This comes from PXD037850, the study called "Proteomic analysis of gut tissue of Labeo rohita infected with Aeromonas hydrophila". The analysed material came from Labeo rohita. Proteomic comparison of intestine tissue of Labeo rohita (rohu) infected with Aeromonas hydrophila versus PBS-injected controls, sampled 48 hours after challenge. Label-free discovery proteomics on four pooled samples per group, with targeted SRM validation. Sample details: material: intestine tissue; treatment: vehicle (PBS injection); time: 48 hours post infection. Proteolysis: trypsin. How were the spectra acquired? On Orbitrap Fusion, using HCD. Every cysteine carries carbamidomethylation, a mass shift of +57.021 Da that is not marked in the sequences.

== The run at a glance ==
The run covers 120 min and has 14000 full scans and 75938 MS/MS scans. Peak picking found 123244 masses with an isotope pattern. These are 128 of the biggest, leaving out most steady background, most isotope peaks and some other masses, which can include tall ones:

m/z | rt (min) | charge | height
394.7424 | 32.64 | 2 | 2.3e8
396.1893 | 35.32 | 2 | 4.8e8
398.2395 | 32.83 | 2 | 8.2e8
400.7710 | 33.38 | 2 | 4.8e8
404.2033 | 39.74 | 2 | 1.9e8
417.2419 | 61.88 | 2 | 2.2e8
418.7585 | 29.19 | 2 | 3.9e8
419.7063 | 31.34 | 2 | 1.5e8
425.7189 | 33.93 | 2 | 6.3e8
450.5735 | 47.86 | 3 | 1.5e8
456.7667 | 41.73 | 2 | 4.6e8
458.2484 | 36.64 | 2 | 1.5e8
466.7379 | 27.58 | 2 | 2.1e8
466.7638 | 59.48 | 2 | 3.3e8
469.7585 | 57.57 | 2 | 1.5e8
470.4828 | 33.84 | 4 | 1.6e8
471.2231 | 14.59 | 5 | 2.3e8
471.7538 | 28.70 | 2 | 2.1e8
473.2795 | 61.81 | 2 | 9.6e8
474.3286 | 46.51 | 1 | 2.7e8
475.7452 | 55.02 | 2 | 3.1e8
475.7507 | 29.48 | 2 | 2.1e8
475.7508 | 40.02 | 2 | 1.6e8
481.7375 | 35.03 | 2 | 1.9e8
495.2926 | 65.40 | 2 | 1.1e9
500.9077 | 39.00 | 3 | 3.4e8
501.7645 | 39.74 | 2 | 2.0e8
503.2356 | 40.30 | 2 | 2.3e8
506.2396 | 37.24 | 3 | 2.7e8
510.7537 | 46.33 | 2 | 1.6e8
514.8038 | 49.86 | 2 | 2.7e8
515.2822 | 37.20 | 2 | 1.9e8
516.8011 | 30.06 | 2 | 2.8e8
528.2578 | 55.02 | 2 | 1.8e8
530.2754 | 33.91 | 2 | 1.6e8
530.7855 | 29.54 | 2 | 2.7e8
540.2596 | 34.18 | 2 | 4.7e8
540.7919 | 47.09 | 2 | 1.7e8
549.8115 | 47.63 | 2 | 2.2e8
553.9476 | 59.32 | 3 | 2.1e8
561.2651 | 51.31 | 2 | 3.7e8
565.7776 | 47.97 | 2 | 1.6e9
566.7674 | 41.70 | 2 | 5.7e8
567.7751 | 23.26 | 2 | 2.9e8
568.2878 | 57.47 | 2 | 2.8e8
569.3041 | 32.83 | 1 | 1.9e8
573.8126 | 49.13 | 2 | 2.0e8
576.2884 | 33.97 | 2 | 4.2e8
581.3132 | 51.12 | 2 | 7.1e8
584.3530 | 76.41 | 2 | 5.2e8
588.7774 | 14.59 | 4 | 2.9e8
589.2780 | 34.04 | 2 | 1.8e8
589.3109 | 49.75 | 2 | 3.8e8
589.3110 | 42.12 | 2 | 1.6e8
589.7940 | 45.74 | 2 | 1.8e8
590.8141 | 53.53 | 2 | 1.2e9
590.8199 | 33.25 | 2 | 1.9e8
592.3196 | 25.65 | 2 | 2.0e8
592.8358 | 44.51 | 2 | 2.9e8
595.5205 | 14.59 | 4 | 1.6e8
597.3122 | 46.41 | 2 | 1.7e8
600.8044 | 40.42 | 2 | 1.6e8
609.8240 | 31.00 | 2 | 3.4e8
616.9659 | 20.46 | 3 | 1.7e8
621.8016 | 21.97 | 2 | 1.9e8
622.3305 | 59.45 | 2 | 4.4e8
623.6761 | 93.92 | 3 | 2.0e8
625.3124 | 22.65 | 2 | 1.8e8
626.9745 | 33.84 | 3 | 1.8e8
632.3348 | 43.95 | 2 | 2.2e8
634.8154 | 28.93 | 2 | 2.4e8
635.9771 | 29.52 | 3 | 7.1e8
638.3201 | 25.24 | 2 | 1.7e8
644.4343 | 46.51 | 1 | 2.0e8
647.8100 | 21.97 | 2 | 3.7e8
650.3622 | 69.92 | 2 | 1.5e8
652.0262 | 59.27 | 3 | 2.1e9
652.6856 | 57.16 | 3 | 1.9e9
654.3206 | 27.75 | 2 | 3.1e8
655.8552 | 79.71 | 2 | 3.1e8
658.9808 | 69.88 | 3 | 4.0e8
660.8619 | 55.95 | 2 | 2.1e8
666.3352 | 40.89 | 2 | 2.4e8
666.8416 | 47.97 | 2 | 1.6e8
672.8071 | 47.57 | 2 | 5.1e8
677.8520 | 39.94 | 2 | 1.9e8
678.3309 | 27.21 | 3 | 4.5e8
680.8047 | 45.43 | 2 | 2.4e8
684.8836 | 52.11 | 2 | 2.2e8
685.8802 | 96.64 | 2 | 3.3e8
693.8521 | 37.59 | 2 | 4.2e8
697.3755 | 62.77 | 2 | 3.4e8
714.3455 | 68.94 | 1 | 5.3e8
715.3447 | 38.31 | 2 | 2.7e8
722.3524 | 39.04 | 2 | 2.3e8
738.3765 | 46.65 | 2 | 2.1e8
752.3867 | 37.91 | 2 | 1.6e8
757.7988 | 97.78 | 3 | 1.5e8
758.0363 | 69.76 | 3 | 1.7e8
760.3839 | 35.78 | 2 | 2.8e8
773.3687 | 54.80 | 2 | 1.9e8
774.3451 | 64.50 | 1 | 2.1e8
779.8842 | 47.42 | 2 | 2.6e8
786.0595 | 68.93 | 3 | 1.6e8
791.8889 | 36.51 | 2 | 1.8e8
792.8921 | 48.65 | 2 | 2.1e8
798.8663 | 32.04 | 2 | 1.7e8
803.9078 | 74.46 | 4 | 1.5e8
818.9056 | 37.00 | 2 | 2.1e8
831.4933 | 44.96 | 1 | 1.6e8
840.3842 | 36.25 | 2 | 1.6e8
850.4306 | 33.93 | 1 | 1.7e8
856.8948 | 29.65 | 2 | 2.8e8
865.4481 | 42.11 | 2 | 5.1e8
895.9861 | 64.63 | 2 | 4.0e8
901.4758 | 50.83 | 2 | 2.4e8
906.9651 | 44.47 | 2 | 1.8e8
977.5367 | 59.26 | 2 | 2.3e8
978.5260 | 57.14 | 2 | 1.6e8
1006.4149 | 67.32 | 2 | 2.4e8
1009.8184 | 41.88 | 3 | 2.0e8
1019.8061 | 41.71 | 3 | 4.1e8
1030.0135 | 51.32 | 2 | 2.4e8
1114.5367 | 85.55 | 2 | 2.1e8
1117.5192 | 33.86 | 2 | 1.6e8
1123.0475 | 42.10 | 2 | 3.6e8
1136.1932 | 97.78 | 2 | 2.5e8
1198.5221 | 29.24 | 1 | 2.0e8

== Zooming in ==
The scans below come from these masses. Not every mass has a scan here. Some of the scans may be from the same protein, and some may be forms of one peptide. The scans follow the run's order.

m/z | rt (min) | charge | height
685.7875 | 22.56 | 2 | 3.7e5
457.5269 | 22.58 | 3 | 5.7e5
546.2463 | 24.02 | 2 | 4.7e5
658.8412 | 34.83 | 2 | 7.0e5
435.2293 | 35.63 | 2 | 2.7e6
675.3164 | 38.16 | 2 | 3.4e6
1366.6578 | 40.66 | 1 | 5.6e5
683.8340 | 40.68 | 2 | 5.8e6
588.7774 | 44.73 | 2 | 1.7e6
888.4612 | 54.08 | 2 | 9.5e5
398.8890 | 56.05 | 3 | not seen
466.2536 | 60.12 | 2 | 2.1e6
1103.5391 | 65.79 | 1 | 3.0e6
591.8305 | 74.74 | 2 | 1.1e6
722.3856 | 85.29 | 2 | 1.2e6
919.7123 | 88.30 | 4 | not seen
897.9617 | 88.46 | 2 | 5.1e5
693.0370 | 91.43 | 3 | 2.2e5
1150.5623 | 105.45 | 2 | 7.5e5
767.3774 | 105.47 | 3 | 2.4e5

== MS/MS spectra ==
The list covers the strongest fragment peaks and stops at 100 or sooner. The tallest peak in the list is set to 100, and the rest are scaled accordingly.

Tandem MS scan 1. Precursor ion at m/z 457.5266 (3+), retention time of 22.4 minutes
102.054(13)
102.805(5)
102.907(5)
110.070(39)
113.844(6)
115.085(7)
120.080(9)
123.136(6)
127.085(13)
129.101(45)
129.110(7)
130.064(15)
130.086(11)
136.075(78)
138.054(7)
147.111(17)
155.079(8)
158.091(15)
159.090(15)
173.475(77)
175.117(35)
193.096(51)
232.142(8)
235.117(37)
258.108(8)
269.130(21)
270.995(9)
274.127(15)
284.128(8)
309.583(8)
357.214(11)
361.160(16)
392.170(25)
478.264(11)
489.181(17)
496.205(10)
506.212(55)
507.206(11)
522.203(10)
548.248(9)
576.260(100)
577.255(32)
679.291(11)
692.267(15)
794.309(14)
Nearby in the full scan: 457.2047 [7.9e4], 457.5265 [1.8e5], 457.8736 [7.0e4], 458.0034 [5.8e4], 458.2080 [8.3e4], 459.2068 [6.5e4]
Best match: HPGSWNDANCGR
Assignment confidence: 99%
Other candidates: nothing close
Ion assignments: 506.212 = y4; 110.070 = imm. H; 235.117 = b2; 175.117 = y1; 577.255 = y5; 392.170 = y3; 489.181 = y4-NH3; 361.160 = b4-H2O; 274.127 = b3-H2O; 159.090 = imm. W; 158.091 = y1-NH3; 692.267 = y6; 794.309 = b7; 679.291 = b6; 232.142 = y2

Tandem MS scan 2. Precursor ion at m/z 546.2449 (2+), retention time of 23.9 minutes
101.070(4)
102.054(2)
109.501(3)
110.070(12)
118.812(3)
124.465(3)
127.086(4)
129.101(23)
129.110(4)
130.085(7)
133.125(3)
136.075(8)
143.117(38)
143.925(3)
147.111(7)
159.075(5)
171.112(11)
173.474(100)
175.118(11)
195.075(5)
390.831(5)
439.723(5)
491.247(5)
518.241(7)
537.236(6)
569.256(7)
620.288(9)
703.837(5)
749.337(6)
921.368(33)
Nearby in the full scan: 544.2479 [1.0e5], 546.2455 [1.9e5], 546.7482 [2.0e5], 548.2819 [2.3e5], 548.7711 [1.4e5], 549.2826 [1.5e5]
Best match: GLGDEEEGSAK
Assignment confidence: 99%
Other candidates: nothing close
Ion assignments: 143.117 = a2; 921.368 = y9; 129.101 = y1-H2O; 171.112 = b2; 620.288 = y6; 130.085 = y1-NH3; 147.111 = y1; 537.236 = parent-H2O++; 749.337 = y7; 491.247 = y5; 102.054 = imm. E

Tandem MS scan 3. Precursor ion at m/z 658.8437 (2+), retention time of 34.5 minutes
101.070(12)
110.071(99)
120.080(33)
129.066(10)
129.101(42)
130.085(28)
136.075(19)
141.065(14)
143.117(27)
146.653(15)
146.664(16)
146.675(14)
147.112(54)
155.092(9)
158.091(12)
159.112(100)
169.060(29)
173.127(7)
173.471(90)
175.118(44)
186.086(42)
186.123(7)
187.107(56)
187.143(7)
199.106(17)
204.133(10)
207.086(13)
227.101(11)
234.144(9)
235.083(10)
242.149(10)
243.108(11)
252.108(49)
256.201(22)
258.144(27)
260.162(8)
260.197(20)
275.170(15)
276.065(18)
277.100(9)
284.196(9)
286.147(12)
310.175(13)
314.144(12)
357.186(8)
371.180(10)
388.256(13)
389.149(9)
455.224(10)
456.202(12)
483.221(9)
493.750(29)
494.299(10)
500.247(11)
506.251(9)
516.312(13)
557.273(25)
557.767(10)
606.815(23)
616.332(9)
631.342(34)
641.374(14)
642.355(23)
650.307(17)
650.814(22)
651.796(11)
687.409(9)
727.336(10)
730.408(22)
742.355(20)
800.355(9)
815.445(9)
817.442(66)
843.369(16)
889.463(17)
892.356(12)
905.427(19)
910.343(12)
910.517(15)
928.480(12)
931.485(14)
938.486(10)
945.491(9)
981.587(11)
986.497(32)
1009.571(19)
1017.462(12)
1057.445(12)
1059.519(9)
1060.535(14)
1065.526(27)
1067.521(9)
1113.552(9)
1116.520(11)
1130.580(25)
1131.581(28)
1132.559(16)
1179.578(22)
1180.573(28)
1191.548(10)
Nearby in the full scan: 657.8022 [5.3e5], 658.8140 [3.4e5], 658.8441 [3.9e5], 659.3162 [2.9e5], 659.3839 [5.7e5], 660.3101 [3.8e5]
Best match: SVANQSVDQLQK
Assignment confidence: 99%
Other candidates: nothing close
Ion assignments: 159.112 = a2; 817.442 = y7; 187.107 = b2; 147.112 = y1; 129.101 = y1-H2O; 631.342 = y5; 1131.581 = y10 iso1; 130.085 = y1-NH3; 258.144 = b3; 557.273 = y10-NH3++; 1130.580 = y10; 606.815 = y11-NH3++; 730.408 = y6; 275.170 = y2; 388.256 = y3; 516.312 = y4; 928.480 = y8-NH3; 101.070 = imm. Q; 314.144 = ANQ internal; 500.247 = b5; 945.491 = y8; 1113.552 = y10-NH3; 483.221 = b5-NH3

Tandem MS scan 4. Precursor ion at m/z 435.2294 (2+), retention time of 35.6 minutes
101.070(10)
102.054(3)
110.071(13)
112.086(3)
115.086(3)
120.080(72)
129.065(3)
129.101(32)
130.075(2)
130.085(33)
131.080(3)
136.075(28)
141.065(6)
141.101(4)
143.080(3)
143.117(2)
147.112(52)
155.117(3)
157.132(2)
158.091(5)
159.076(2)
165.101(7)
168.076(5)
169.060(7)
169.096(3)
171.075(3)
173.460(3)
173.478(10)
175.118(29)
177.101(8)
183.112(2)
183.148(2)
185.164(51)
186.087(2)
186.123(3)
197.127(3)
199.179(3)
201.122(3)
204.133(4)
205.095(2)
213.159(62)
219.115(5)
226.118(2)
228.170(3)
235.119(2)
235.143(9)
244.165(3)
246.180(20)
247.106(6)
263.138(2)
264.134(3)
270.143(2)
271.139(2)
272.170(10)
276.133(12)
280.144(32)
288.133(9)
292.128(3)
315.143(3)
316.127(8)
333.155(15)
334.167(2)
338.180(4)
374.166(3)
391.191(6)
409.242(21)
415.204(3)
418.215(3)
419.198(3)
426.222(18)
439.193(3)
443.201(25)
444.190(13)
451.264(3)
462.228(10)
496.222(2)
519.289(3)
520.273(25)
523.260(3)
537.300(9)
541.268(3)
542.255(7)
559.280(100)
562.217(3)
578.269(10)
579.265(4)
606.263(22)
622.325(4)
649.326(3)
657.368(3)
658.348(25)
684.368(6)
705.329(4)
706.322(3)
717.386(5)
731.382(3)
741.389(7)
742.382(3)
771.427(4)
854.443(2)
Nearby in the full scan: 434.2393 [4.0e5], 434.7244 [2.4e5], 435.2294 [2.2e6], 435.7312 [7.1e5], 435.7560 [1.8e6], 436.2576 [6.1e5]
Best match: QGFQYVK
Assignment confidence: 99%
Other candidates: nothing close
Ion assignments: 120.080 = imm. F; 147.112 = y1; 130.085 = y1-NH3; 129.101 = y1-H2O; 136.075 = imm. Y; 443.201 = b4-H2O; 520.273 = y4-NH3; 606.263 = b5-H2O; 409.242 = y3; 246.180 = y2; 426.222 = parent-H2O++; 333.155 = b3; 444.190 = b4-NH3; 276.133 = FQ internal; 101.070 = a1; 537.300 = y4; 235.143 = YV-CO internal; 177.101 = GF-CO internal; 316.127 = b3-NH3; 741.389 = y6; 169.060 = b2-NH3; 684.368 = y5; 158.091 = a2; 168.076 = b2-H2O; 705.329 = b6-H2O; 519.289 = y4-H2O; 292.128 = QY internal; 315.143 = b3-H2O; 706.322 = b6-NH3; 264.134 = QY-CO internal; 228.170 = y2-H2O; 439.193 = FQY internal; 186.087 = b2; 263.138 = YV internal; 205.095 = GF internal

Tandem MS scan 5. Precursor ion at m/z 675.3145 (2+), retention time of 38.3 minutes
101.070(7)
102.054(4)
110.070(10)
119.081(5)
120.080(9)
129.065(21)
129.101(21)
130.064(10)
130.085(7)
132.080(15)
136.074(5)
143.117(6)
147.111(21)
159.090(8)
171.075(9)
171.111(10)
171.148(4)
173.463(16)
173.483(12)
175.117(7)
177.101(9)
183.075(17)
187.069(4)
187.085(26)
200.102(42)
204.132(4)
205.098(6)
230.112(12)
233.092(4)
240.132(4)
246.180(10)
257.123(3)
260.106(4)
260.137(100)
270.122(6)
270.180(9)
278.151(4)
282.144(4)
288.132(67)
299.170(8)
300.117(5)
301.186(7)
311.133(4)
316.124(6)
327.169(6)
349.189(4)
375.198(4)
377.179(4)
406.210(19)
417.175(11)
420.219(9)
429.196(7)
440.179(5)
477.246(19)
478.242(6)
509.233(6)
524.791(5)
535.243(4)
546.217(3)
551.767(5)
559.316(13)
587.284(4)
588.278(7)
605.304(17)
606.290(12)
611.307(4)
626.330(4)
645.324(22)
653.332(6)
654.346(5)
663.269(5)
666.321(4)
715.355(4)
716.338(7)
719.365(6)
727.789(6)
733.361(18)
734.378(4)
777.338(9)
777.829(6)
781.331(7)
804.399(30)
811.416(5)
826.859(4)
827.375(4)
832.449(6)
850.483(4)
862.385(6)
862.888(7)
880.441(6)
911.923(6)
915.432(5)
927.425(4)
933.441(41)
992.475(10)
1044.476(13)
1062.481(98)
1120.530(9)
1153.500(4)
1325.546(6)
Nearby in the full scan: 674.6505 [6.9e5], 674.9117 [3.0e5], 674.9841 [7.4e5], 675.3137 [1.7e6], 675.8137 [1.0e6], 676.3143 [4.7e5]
Best match: TWEEAQQACVK
Assignment confidence: 99%
Other candidates: nothing close
Ion assignments: 260.137 = a2; 1062.481 = y9; 288.132 = b2; 933.441 = y8; 804.399 = y7; 147.111 = y1; 129.101 = y1-H2O; 406.210 = y3; 477.246 = y4; 733.361 = y6; 605.304 = y5; 1044.476 = y9-H2O; 417.175 = b3; 246.180 = y2; 159.090 = imm. W; 716.338 = y6-NH3; 101.070 = imm. Q; 130.085 = y1-NH3; 588.278 = y5-NH3; 270.122 = b2-H2O; 915.432 = y8-H2O; 260.106 = CV internal; 102.054 = imm. E; 257.123 = QQ internal; 546.217 = b4
Another precursor seems to contribute: AQVAVVEGDDEKSSEEAMK/3 at m/z 674.65, with 200.102 = b2; 278.151 = y2; 299.170 = b3; 349.189 = y3; 781.331 = y7; 1153.500 = y10; 1325.546 = y12

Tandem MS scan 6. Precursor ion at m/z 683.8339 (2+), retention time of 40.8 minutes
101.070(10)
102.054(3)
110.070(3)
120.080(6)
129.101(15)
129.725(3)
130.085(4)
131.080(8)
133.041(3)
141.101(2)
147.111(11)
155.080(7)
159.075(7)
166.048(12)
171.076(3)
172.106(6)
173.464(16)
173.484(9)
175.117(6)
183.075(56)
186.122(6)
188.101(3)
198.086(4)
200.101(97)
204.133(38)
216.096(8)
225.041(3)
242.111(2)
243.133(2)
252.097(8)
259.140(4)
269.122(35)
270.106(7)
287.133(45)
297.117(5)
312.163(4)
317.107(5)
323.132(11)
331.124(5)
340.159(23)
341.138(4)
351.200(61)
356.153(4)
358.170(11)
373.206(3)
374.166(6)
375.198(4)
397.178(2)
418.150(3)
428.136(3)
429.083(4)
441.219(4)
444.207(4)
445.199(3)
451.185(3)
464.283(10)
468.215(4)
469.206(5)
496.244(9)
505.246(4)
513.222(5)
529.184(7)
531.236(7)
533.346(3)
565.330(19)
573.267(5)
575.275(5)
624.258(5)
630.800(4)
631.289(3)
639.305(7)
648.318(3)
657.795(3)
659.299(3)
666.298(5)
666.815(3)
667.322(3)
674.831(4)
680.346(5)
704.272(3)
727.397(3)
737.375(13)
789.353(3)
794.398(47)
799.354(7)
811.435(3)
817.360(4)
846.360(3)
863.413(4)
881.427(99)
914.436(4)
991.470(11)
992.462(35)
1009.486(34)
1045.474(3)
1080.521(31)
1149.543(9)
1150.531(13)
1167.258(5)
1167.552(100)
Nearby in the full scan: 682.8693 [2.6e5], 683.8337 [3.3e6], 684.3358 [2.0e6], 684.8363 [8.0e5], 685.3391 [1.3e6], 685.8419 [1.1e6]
Best match: AQSAQSGGDTIFGK
Assignment confidence: 99%
Other candidates: nothing close
Ion assignments: 1167.552 = y12; 881.427 = y9; 200.101 = b2; 351.200 = y3; 183.075 = b2-NH3; 794.398 = y8; 287.133 = b3; 204.133 = y2; 269.122 = b3-H2O; 992.462 = y10-NH3; 1009.486 = y10; 1080.521 = y11; 340.159 = b4-H2O; 565.330 = y5; 129.101 = y1-H2O; 737.375 = y7; 1150.531 = y12-NH3; 991.470 = y10-H2O; 147.111 = y1; 358.170 = b4; 464.283 = y4; 101.070 = imm. Q; 1149.543 = y12-H2O; 496.244 = y10-H2O++; 216.096 = QS internal; 131.080 = SA-CO internal; 639.305 = y13-H2O++; 270.106 = b3-NH3; 159.075 = SA internal; 120.080 = imm. F; 172.106 = a2; 186.122 = y2-H2O; 374.166 = SAQS internal; 575.275 = y12-H2O++; 317.107 = SGGD internal; 469.206 = b5-NH3; 331.124 = GGDT internal; 863.413 = y9-H2O; 198.086 = QS-H2O internal; 468.215 = b5-H2O; 130.085 = y1-NH3; 505.246 = y10++; 341.138 = b4-NH3; 259.140 = a3; 441.219 = y9++; 188.101 = QS-CO internal

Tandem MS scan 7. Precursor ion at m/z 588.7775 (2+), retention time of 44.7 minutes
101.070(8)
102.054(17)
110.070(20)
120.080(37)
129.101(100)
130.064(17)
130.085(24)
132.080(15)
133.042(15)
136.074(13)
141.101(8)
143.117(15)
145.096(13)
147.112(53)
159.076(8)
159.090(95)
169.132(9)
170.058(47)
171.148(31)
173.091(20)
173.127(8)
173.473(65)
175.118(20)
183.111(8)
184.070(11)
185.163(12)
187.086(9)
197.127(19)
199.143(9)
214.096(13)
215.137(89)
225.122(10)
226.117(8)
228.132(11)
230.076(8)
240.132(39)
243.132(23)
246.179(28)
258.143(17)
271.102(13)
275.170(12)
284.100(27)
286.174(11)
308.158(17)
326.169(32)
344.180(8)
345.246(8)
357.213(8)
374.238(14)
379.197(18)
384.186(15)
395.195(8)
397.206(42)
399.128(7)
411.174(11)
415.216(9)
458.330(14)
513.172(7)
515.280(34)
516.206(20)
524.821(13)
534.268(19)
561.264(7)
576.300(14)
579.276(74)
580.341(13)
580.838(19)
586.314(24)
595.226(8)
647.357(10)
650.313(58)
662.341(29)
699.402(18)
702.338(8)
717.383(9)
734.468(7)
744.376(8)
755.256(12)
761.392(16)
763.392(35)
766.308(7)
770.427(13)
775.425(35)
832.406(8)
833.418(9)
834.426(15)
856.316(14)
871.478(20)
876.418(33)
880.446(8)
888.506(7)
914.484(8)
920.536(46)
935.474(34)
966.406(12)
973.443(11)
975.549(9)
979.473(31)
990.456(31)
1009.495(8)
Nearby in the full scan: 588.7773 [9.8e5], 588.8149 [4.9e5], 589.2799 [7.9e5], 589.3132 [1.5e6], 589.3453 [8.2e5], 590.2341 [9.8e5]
Best match: WNDNLCVQK
Assignment confidence: 99%
Other candidates: nothing close
Ion assignments: 129.101 = y1-H2O; 159.090 = imm. W; 147.112 = y1; 876.418 = y7; 990.456 = y8; 284.100 = b2-NH3; 130.085 = y1-NH3; 534.268 = y4; 258.143 = y2-NH3; 761.392 = y6; 133.042 = imm. C(cam); 374.238 = y3; 275.170 = y2; 973.443 = y8-NH3; 647.357 = y5; 357.213 = y3-NH3; 101.070 = imm. Q; 399.128 = b3-NH3; 513.172 = b4-NH3
Another precursor seems to contribute: EITALAPSTM[Oxidation]K/2 at m/z 589.31, with 243.132 = b2; 344.180 = b3; 395.195 = y3; 415.216 = b4; 579.276 = y5; 650.313 = y6; 763.392 = y7

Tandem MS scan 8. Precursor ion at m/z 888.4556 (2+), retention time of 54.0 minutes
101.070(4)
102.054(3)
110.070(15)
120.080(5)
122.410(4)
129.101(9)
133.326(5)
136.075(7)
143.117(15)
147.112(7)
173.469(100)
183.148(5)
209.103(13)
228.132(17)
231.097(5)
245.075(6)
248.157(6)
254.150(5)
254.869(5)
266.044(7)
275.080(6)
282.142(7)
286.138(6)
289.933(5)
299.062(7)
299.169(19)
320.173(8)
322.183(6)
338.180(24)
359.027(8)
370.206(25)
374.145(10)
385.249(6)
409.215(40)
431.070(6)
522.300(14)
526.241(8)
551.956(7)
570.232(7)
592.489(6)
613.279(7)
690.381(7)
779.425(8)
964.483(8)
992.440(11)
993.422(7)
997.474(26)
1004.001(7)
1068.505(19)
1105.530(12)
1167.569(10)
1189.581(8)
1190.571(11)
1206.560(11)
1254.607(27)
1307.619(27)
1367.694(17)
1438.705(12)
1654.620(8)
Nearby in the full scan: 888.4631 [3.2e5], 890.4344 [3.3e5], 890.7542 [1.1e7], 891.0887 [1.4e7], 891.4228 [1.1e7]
Best match: SIHALSVAPSTVSDYTK
Assignment confidence: 90%
Other candidates: nothing close
Ion assignments: 409.215 = b4; 1254.607 = y12; 997.474 = y9; 338.180 = b3; 1068.505 = y10; 1367.694 = y13; 110.070 = imm. H; 522.300 = b5; 1438.705 = y14; 1167.569 = y11; 129.101 = y1-H2O; 779.425 = b8; 526.241 = y4; 320.173 = b3-H2O; 136.075 = imm. Y; 690.381 = b7-H2O; 147.112 = y1; 613.279 = y5; 286.138 = PST internal; 248.157 = y2; 322.183 = IHA internal

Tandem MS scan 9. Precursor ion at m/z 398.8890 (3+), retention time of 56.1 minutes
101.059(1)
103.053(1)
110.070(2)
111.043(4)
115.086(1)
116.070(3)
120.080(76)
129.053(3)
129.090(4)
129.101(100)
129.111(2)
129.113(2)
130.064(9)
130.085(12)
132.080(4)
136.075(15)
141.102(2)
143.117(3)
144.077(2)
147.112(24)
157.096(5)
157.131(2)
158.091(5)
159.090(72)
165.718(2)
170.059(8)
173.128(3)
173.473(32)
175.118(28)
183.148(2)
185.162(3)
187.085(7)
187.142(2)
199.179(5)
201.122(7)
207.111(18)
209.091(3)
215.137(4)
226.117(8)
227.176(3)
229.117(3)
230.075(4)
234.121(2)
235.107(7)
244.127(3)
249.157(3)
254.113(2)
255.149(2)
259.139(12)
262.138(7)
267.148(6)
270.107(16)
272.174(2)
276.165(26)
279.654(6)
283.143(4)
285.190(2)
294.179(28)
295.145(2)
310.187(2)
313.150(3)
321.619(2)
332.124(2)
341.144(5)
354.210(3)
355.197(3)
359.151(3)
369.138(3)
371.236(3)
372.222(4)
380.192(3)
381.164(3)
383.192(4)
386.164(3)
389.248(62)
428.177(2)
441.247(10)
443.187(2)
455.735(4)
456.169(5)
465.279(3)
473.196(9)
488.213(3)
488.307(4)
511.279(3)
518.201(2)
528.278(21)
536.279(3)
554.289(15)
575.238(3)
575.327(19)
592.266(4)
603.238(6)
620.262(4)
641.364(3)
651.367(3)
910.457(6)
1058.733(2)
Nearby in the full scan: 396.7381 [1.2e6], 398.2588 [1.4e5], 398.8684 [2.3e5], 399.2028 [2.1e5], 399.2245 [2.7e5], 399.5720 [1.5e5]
Best match: GVKPGDISFFK
Assignment confidence: 99%
Other candidates: nothing close
Ion assignments: 129.101 = a2; 120.080 = imm. F; 294.179 = y2; 147.112 = y1; 528.278 = y4; 270.107 = PGD internal; 554.289 = b6; 130.085 = y1-NH3; 441.247 = y3; 910.457 = y8; 157.096 = b2; 383.192 = PGDI internal; 455.735 = y8++; 536.279 = b6-H2O; 641.364 = y5; 285.190 = b3

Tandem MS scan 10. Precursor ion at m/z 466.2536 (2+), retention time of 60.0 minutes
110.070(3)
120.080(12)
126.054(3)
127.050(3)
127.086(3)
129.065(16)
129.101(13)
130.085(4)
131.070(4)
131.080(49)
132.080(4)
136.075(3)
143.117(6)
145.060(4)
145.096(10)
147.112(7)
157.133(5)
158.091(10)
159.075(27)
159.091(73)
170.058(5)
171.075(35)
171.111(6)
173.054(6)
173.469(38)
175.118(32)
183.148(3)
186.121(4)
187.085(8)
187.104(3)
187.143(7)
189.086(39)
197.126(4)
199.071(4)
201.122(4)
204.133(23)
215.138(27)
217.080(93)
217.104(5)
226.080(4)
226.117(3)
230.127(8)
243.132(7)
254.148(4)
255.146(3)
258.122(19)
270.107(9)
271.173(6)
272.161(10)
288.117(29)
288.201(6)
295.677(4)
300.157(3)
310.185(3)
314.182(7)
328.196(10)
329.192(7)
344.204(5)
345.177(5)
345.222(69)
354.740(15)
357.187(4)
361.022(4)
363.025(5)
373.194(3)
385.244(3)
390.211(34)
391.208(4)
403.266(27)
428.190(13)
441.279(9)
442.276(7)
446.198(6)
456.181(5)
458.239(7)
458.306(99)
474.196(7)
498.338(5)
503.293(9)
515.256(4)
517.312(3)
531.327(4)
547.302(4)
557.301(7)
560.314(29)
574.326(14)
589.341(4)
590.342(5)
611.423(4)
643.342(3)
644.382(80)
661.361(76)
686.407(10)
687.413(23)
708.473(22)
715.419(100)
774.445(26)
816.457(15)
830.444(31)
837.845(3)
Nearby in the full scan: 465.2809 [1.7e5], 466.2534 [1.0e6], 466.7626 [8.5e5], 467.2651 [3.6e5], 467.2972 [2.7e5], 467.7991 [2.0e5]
Best match: TDAWIGLR
Assignment confidence: 99%
Other candidates: nothing close
Ion assignments: 715.419 = y6; 458.306 = y4; 217.080 = b2; 644.382 = y5; 159.091 = imm. W; 345.222 = y3; 189.086 = a2; 175.118 = y1; 830.444 = y7; 288.117 = b3; 258.122 = AW internal; 328.196 = y3-NH3; 158.091 = y1-NH3; 441.279 = y4-NH3; 270.107 = b3-H2O; 230.127 = AW-CO internal; 474.196 = b4; 314.182 = y5-NH3++; 143.117 = IG-CO internal; 288.201 = y2; 171.111 = IG internal; 271.173 = y2-NH3; 446.198 = a4; 456.181 = b4-H2O; 357.187 = WIG internal; 199.071 = b2-H2O

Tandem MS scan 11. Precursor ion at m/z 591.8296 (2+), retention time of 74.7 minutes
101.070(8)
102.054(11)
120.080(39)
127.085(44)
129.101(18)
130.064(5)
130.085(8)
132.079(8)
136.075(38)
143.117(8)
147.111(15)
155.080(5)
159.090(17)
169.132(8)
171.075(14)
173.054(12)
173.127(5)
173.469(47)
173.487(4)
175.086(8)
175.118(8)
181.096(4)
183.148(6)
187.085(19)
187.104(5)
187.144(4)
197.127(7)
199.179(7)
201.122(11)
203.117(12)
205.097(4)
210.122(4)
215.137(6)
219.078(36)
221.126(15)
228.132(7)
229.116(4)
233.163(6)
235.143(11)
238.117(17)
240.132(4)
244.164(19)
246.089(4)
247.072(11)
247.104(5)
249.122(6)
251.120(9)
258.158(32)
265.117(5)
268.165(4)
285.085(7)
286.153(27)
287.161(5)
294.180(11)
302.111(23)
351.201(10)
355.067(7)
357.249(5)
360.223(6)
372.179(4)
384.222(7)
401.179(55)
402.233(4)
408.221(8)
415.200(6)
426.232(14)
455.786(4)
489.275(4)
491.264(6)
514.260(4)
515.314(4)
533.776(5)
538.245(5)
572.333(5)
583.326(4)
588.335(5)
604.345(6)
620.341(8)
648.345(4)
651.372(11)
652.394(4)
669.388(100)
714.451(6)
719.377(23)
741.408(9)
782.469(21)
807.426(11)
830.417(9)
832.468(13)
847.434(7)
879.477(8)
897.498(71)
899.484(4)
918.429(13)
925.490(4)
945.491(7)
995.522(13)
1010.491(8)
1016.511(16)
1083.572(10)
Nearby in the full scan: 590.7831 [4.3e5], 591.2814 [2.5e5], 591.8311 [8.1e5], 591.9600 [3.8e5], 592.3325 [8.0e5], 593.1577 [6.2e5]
Best match: VWDLPGIGTPK
Assignment confidence: 99%
Other candidates: nothing close
Ion assignments: 669.388 = y7; 897.498 = y9; 401.179 = b3; 258.158 = y5++; 286.153 = b2; 782.469 = y8; 244.164 = y2; 129.101 = y1-H2O; 159.090 = imm. W; 147.111 = y1; 426.232 = PGIGT internal; 651.372 = y7-H2O; 1083.572 = y10; 130.085 = y1-NH3; 879.477 = y9-H2O; 384.222 = y4-H2O; 228.132 = GIG internal; 533.776 = y10-NH3++; 572.333 = y6; 402.233 = y4; 268.165 = LPG internal; 514.260 = b4; 515.314 = y5

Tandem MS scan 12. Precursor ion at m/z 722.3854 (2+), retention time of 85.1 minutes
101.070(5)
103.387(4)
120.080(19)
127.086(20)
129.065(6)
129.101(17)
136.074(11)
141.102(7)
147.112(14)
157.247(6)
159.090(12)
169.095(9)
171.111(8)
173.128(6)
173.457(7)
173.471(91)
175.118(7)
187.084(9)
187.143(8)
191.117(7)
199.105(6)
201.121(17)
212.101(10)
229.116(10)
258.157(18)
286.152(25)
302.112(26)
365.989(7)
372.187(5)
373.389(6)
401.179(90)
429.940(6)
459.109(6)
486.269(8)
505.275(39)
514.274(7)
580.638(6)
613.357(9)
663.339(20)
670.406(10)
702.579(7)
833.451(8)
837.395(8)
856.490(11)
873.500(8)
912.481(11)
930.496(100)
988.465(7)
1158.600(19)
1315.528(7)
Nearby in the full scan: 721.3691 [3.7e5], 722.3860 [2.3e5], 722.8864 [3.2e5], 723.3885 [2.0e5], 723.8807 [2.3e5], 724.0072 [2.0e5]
Best match: VWDLPGIGTPNFK
Assignment confidence: 99%
Other candidates: nothing close
Ion assignments: 930.496 = y9; 401.179 = b3; 505.275 = y4; 302.112 = WD internal; 286.152 = b2; 663.339 = y6; 120.080 = imm. F; 1158.600 = y11; 258.157 = a2; 201.121 = DL-CO internal; 129.101 = y1-H2O; 147.112 = y1; 159.090 = imm. W; 912.481 = y9-H2O; 212.101 = PN internal; 229.116 = DL internal; 833.451 = y8; 171.111 = GI internal; 199.105 = TP internal

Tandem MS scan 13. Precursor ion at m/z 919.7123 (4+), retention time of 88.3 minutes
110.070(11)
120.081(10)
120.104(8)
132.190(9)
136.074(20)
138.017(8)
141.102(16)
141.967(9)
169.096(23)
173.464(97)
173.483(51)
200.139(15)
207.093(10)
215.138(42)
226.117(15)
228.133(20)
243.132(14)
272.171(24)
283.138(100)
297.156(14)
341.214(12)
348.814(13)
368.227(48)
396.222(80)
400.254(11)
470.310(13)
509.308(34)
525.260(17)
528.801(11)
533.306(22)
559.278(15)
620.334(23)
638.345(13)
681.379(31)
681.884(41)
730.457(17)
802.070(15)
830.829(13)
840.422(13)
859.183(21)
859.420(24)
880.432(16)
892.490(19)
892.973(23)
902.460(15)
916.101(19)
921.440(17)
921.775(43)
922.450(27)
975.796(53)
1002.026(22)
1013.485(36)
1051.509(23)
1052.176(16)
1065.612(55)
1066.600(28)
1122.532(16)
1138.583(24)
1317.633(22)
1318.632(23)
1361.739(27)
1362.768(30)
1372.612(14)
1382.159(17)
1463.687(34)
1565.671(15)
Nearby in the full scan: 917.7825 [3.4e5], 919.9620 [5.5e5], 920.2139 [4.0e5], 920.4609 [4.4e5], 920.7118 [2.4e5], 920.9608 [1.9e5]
Best match: EIPANIIYEDDQCIAFHDVAPQAPTHFLVVPR
Assignment confidence: 90%
Other candidates: nothing close
Ion assignments: 283.138 = PAN internal; 396.222 = IPAN internal; 1065.612 = y9; 975.796 = y25+++; 921.775 = y24+++ iso1; 215.138 = a2; 681.884 = y12++ iso1; 1013.485 = y26+++; 509.308 = PANII internal; 681.379 = y12++; 1361.739 = y12; 272.171 = y2; 620.334 = b6-H2O; 533.306 = y9++; 136.074 = imm. Y; 892.490 = y16++; 730.457 = y6; 921.440 = y24+++; 525.260 = b5; 1122.532 = b19++; 243.132 = b2; 297.156 = APQ internal; 470.310 = y4; 638.345 = b6; 341.214 = NII internal; 110.070 = imm. H; 120.081 = imm. F

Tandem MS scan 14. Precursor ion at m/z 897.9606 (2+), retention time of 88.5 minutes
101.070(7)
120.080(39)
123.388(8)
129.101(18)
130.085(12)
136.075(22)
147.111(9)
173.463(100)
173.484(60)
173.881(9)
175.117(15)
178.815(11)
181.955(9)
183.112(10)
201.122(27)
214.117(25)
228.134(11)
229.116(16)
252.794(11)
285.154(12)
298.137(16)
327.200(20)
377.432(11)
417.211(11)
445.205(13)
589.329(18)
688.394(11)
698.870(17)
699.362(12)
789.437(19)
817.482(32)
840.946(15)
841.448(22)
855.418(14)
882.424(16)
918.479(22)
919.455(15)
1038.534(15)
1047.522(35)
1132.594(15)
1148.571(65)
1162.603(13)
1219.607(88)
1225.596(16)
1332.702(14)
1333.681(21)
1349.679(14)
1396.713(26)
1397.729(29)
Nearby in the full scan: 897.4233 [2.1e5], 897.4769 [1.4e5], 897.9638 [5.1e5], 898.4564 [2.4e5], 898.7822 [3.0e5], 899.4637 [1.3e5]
Best match: EVSFLATEETVESVVR
Assignment confidence: 99%
Other candidates: nothing close
Ion assignments: 1219.607 = y11; 1148.571 = y10; 120.080 = imm. F; 1047.522 = y9; 201.122 = a2; 918.479 = y8; 789.437 = y7; 589.329 = y5; 298.137 = b3-H2O; 229.116 = b2; 175.117 = y1; 1332.702 = y12; 445.205 = b4-H2O; 688.394 = y6

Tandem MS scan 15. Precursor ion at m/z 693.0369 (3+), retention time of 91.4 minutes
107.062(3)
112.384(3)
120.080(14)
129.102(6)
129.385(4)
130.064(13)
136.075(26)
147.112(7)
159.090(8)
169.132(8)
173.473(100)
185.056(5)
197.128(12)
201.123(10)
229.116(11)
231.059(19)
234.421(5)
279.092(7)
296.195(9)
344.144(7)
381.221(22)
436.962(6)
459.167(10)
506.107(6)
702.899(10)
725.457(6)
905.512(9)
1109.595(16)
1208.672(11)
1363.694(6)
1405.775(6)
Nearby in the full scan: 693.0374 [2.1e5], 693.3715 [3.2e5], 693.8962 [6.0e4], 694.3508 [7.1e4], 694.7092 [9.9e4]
Best match: DDLDLTPVVGFTLNPVPHK
Assignment confidence: 99%
Other candidates: nothing close
Ion assignments: 381.221 = y3; 231.059 = b2; 1109.595 = y10; 120.080 = imm. F; 1208.672 = y11; 702.899 = y13++; 459.167 = b4; 296.195 = PVV internal; 905.512 = y8; 344.144 = b3; 147.112 = y1; 129.102 = y1-H2O

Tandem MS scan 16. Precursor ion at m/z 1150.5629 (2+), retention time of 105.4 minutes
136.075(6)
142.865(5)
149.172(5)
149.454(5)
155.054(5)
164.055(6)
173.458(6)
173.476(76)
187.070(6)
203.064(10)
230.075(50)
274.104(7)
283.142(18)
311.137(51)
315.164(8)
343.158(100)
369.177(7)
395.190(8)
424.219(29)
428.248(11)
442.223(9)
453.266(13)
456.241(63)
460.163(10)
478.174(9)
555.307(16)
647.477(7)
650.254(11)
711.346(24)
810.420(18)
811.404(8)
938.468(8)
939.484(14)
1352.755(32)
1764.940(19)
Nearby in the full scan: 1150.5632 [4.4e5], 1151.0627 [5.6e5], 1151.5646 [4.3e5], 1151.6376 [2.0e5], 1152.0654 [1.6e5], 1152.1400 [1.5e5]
Best match: DNLIVPILEEEVQSATAGESDA
Assignment confidence: 90%
Other candidates: nothing close
Ion assignments: 343.158 = b3; 456.241 = b4; 230.075 = b2; 711.346 = PILEEE internal; 555.307 = b5; 453.266 = PILE internal; 428.248 = a4; 650.254 = y7; 203.064 = SD internal; 460.163 = y5-H2O; 478.174 = y5; 315.164 = a3; 274.104 = y3-H2O; 187.070 = y2-H2O

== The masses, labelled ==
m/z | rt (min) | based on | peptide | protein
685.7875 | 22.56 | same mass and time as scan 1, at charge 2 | HPGSWNDANCGR | Macrophage mannose receptor 1-like protein (A0A498LHV4)
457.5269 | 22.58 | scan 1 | HPGSWNDANCGR | Macrophage mannose receptor 1-like protein (A0A498LHV4)
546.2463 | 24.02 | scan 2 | GLGDEEEGSAK | Interferon-inducible GTPase 5 (A0ABQ8LQR8)
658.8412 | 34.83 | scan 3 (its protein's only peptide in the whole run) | SVANQSVDQLQK | 55 kDa erythrocyte membrane protein (A0A498NE61) (rests on one peptide)
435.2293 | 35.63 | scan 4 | QGFQYVK | MICOS complex subunit MIC13 (A0A498NH70)
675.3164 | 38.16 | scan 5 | TWEEAQQACVK | Macrophage mannose receptor 1-like protein (A0A498LHV4)
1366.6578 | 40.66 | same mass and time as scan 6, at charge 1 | AQSAQSGGDTIFGK | Histidine triad nucleotide-binding 1 (A0A498LW95)
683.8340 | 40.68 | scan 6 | AQSAQSGGDTIFGK | Histidine triad nucleotide-binding 1 (A0A498LW95)
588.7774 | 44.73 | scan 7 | WNDNLCVQK | Macrophage mannose receptor 1-like protein (A0A498LHV4)
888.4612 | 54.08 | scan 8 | SIHALSVAPSTVSDYTK | MICOS complex subunit MIC13 (A0A498NH70)
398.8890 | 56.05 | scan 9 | GVKPGDISFFK | Macrophage mannose receptor 1-like protein (A0A498LHV4)
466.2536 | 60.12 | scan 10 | TDAWIGLR | Macrophage mannose receptor 1-like protein (A0A498LHV4)
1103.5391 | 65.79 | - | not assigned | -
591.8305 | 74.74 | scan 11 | VWDLPGIGTPK | a variant or close relative of Interferon-inducible GTPase 5 (A0ABQ8LQR8)
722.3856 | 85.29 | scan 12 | VWDLPGIGTPNFK | Interferon-inducible GTPase 5 (A0ABQ8LQR8)
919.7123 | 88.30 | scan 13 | EIPANIIYEDDQCIAFHDVAPQAPTHFLVVPR | Histidine triad nucleotide-binding 1 (A0A498LW95)
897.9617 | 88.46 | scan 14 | EVSFLATEETVESVVR | a variant or close relative of Interferon-inducible GTPase 5 (A0ABQ8LQR8)
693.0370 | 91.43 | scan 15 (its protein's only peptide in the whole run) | DDLDLTPVVGFTLNPVPHK | Cytochrome P450 2K6 (A0ABQ8L405) (rests on one peptide)
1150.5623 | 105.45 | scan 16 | DNLIVPILEEEVQSATAGESDA | MOB-like protein phocein (A0ABQ8MCZ4)
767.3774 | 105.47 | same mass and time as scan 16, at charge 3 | DNLIVPILEEEVQSATAGESDA | MOB-like protein phocein (A0ABQ8MCZ4)

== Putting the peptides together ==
- Scans 1, 5, 7, 9 and 10: 5 peptides of Macrophage mannose receptor 1-like protein (ROHU_032108, A0A498LHV4). These scans cover residues 2153-2164, 2277-2287, 2313-2320, 2513-2521 and 2579-2589 of its 2610 residues.
- Scans 2, 11, 12 and 14: 4 peptides of Interferon-inducible GTPase 5 (H4Q32_006337, A0ABQ8LQR8) or of its close relatives.
- Scans 4 and 8: 2 peptides of MICOS complex subunit MIC13 (ROHU_017313, A0A498NH70). These scans cover residues 84-107 of its 111 residues.
- Scans 6 and 13: 2 peptides of Histidine triad nucleotide-binding 1 (ROHU_010449, A0A498LW95). These scans cover residues 8-21 and 26-57 of its 126 residues.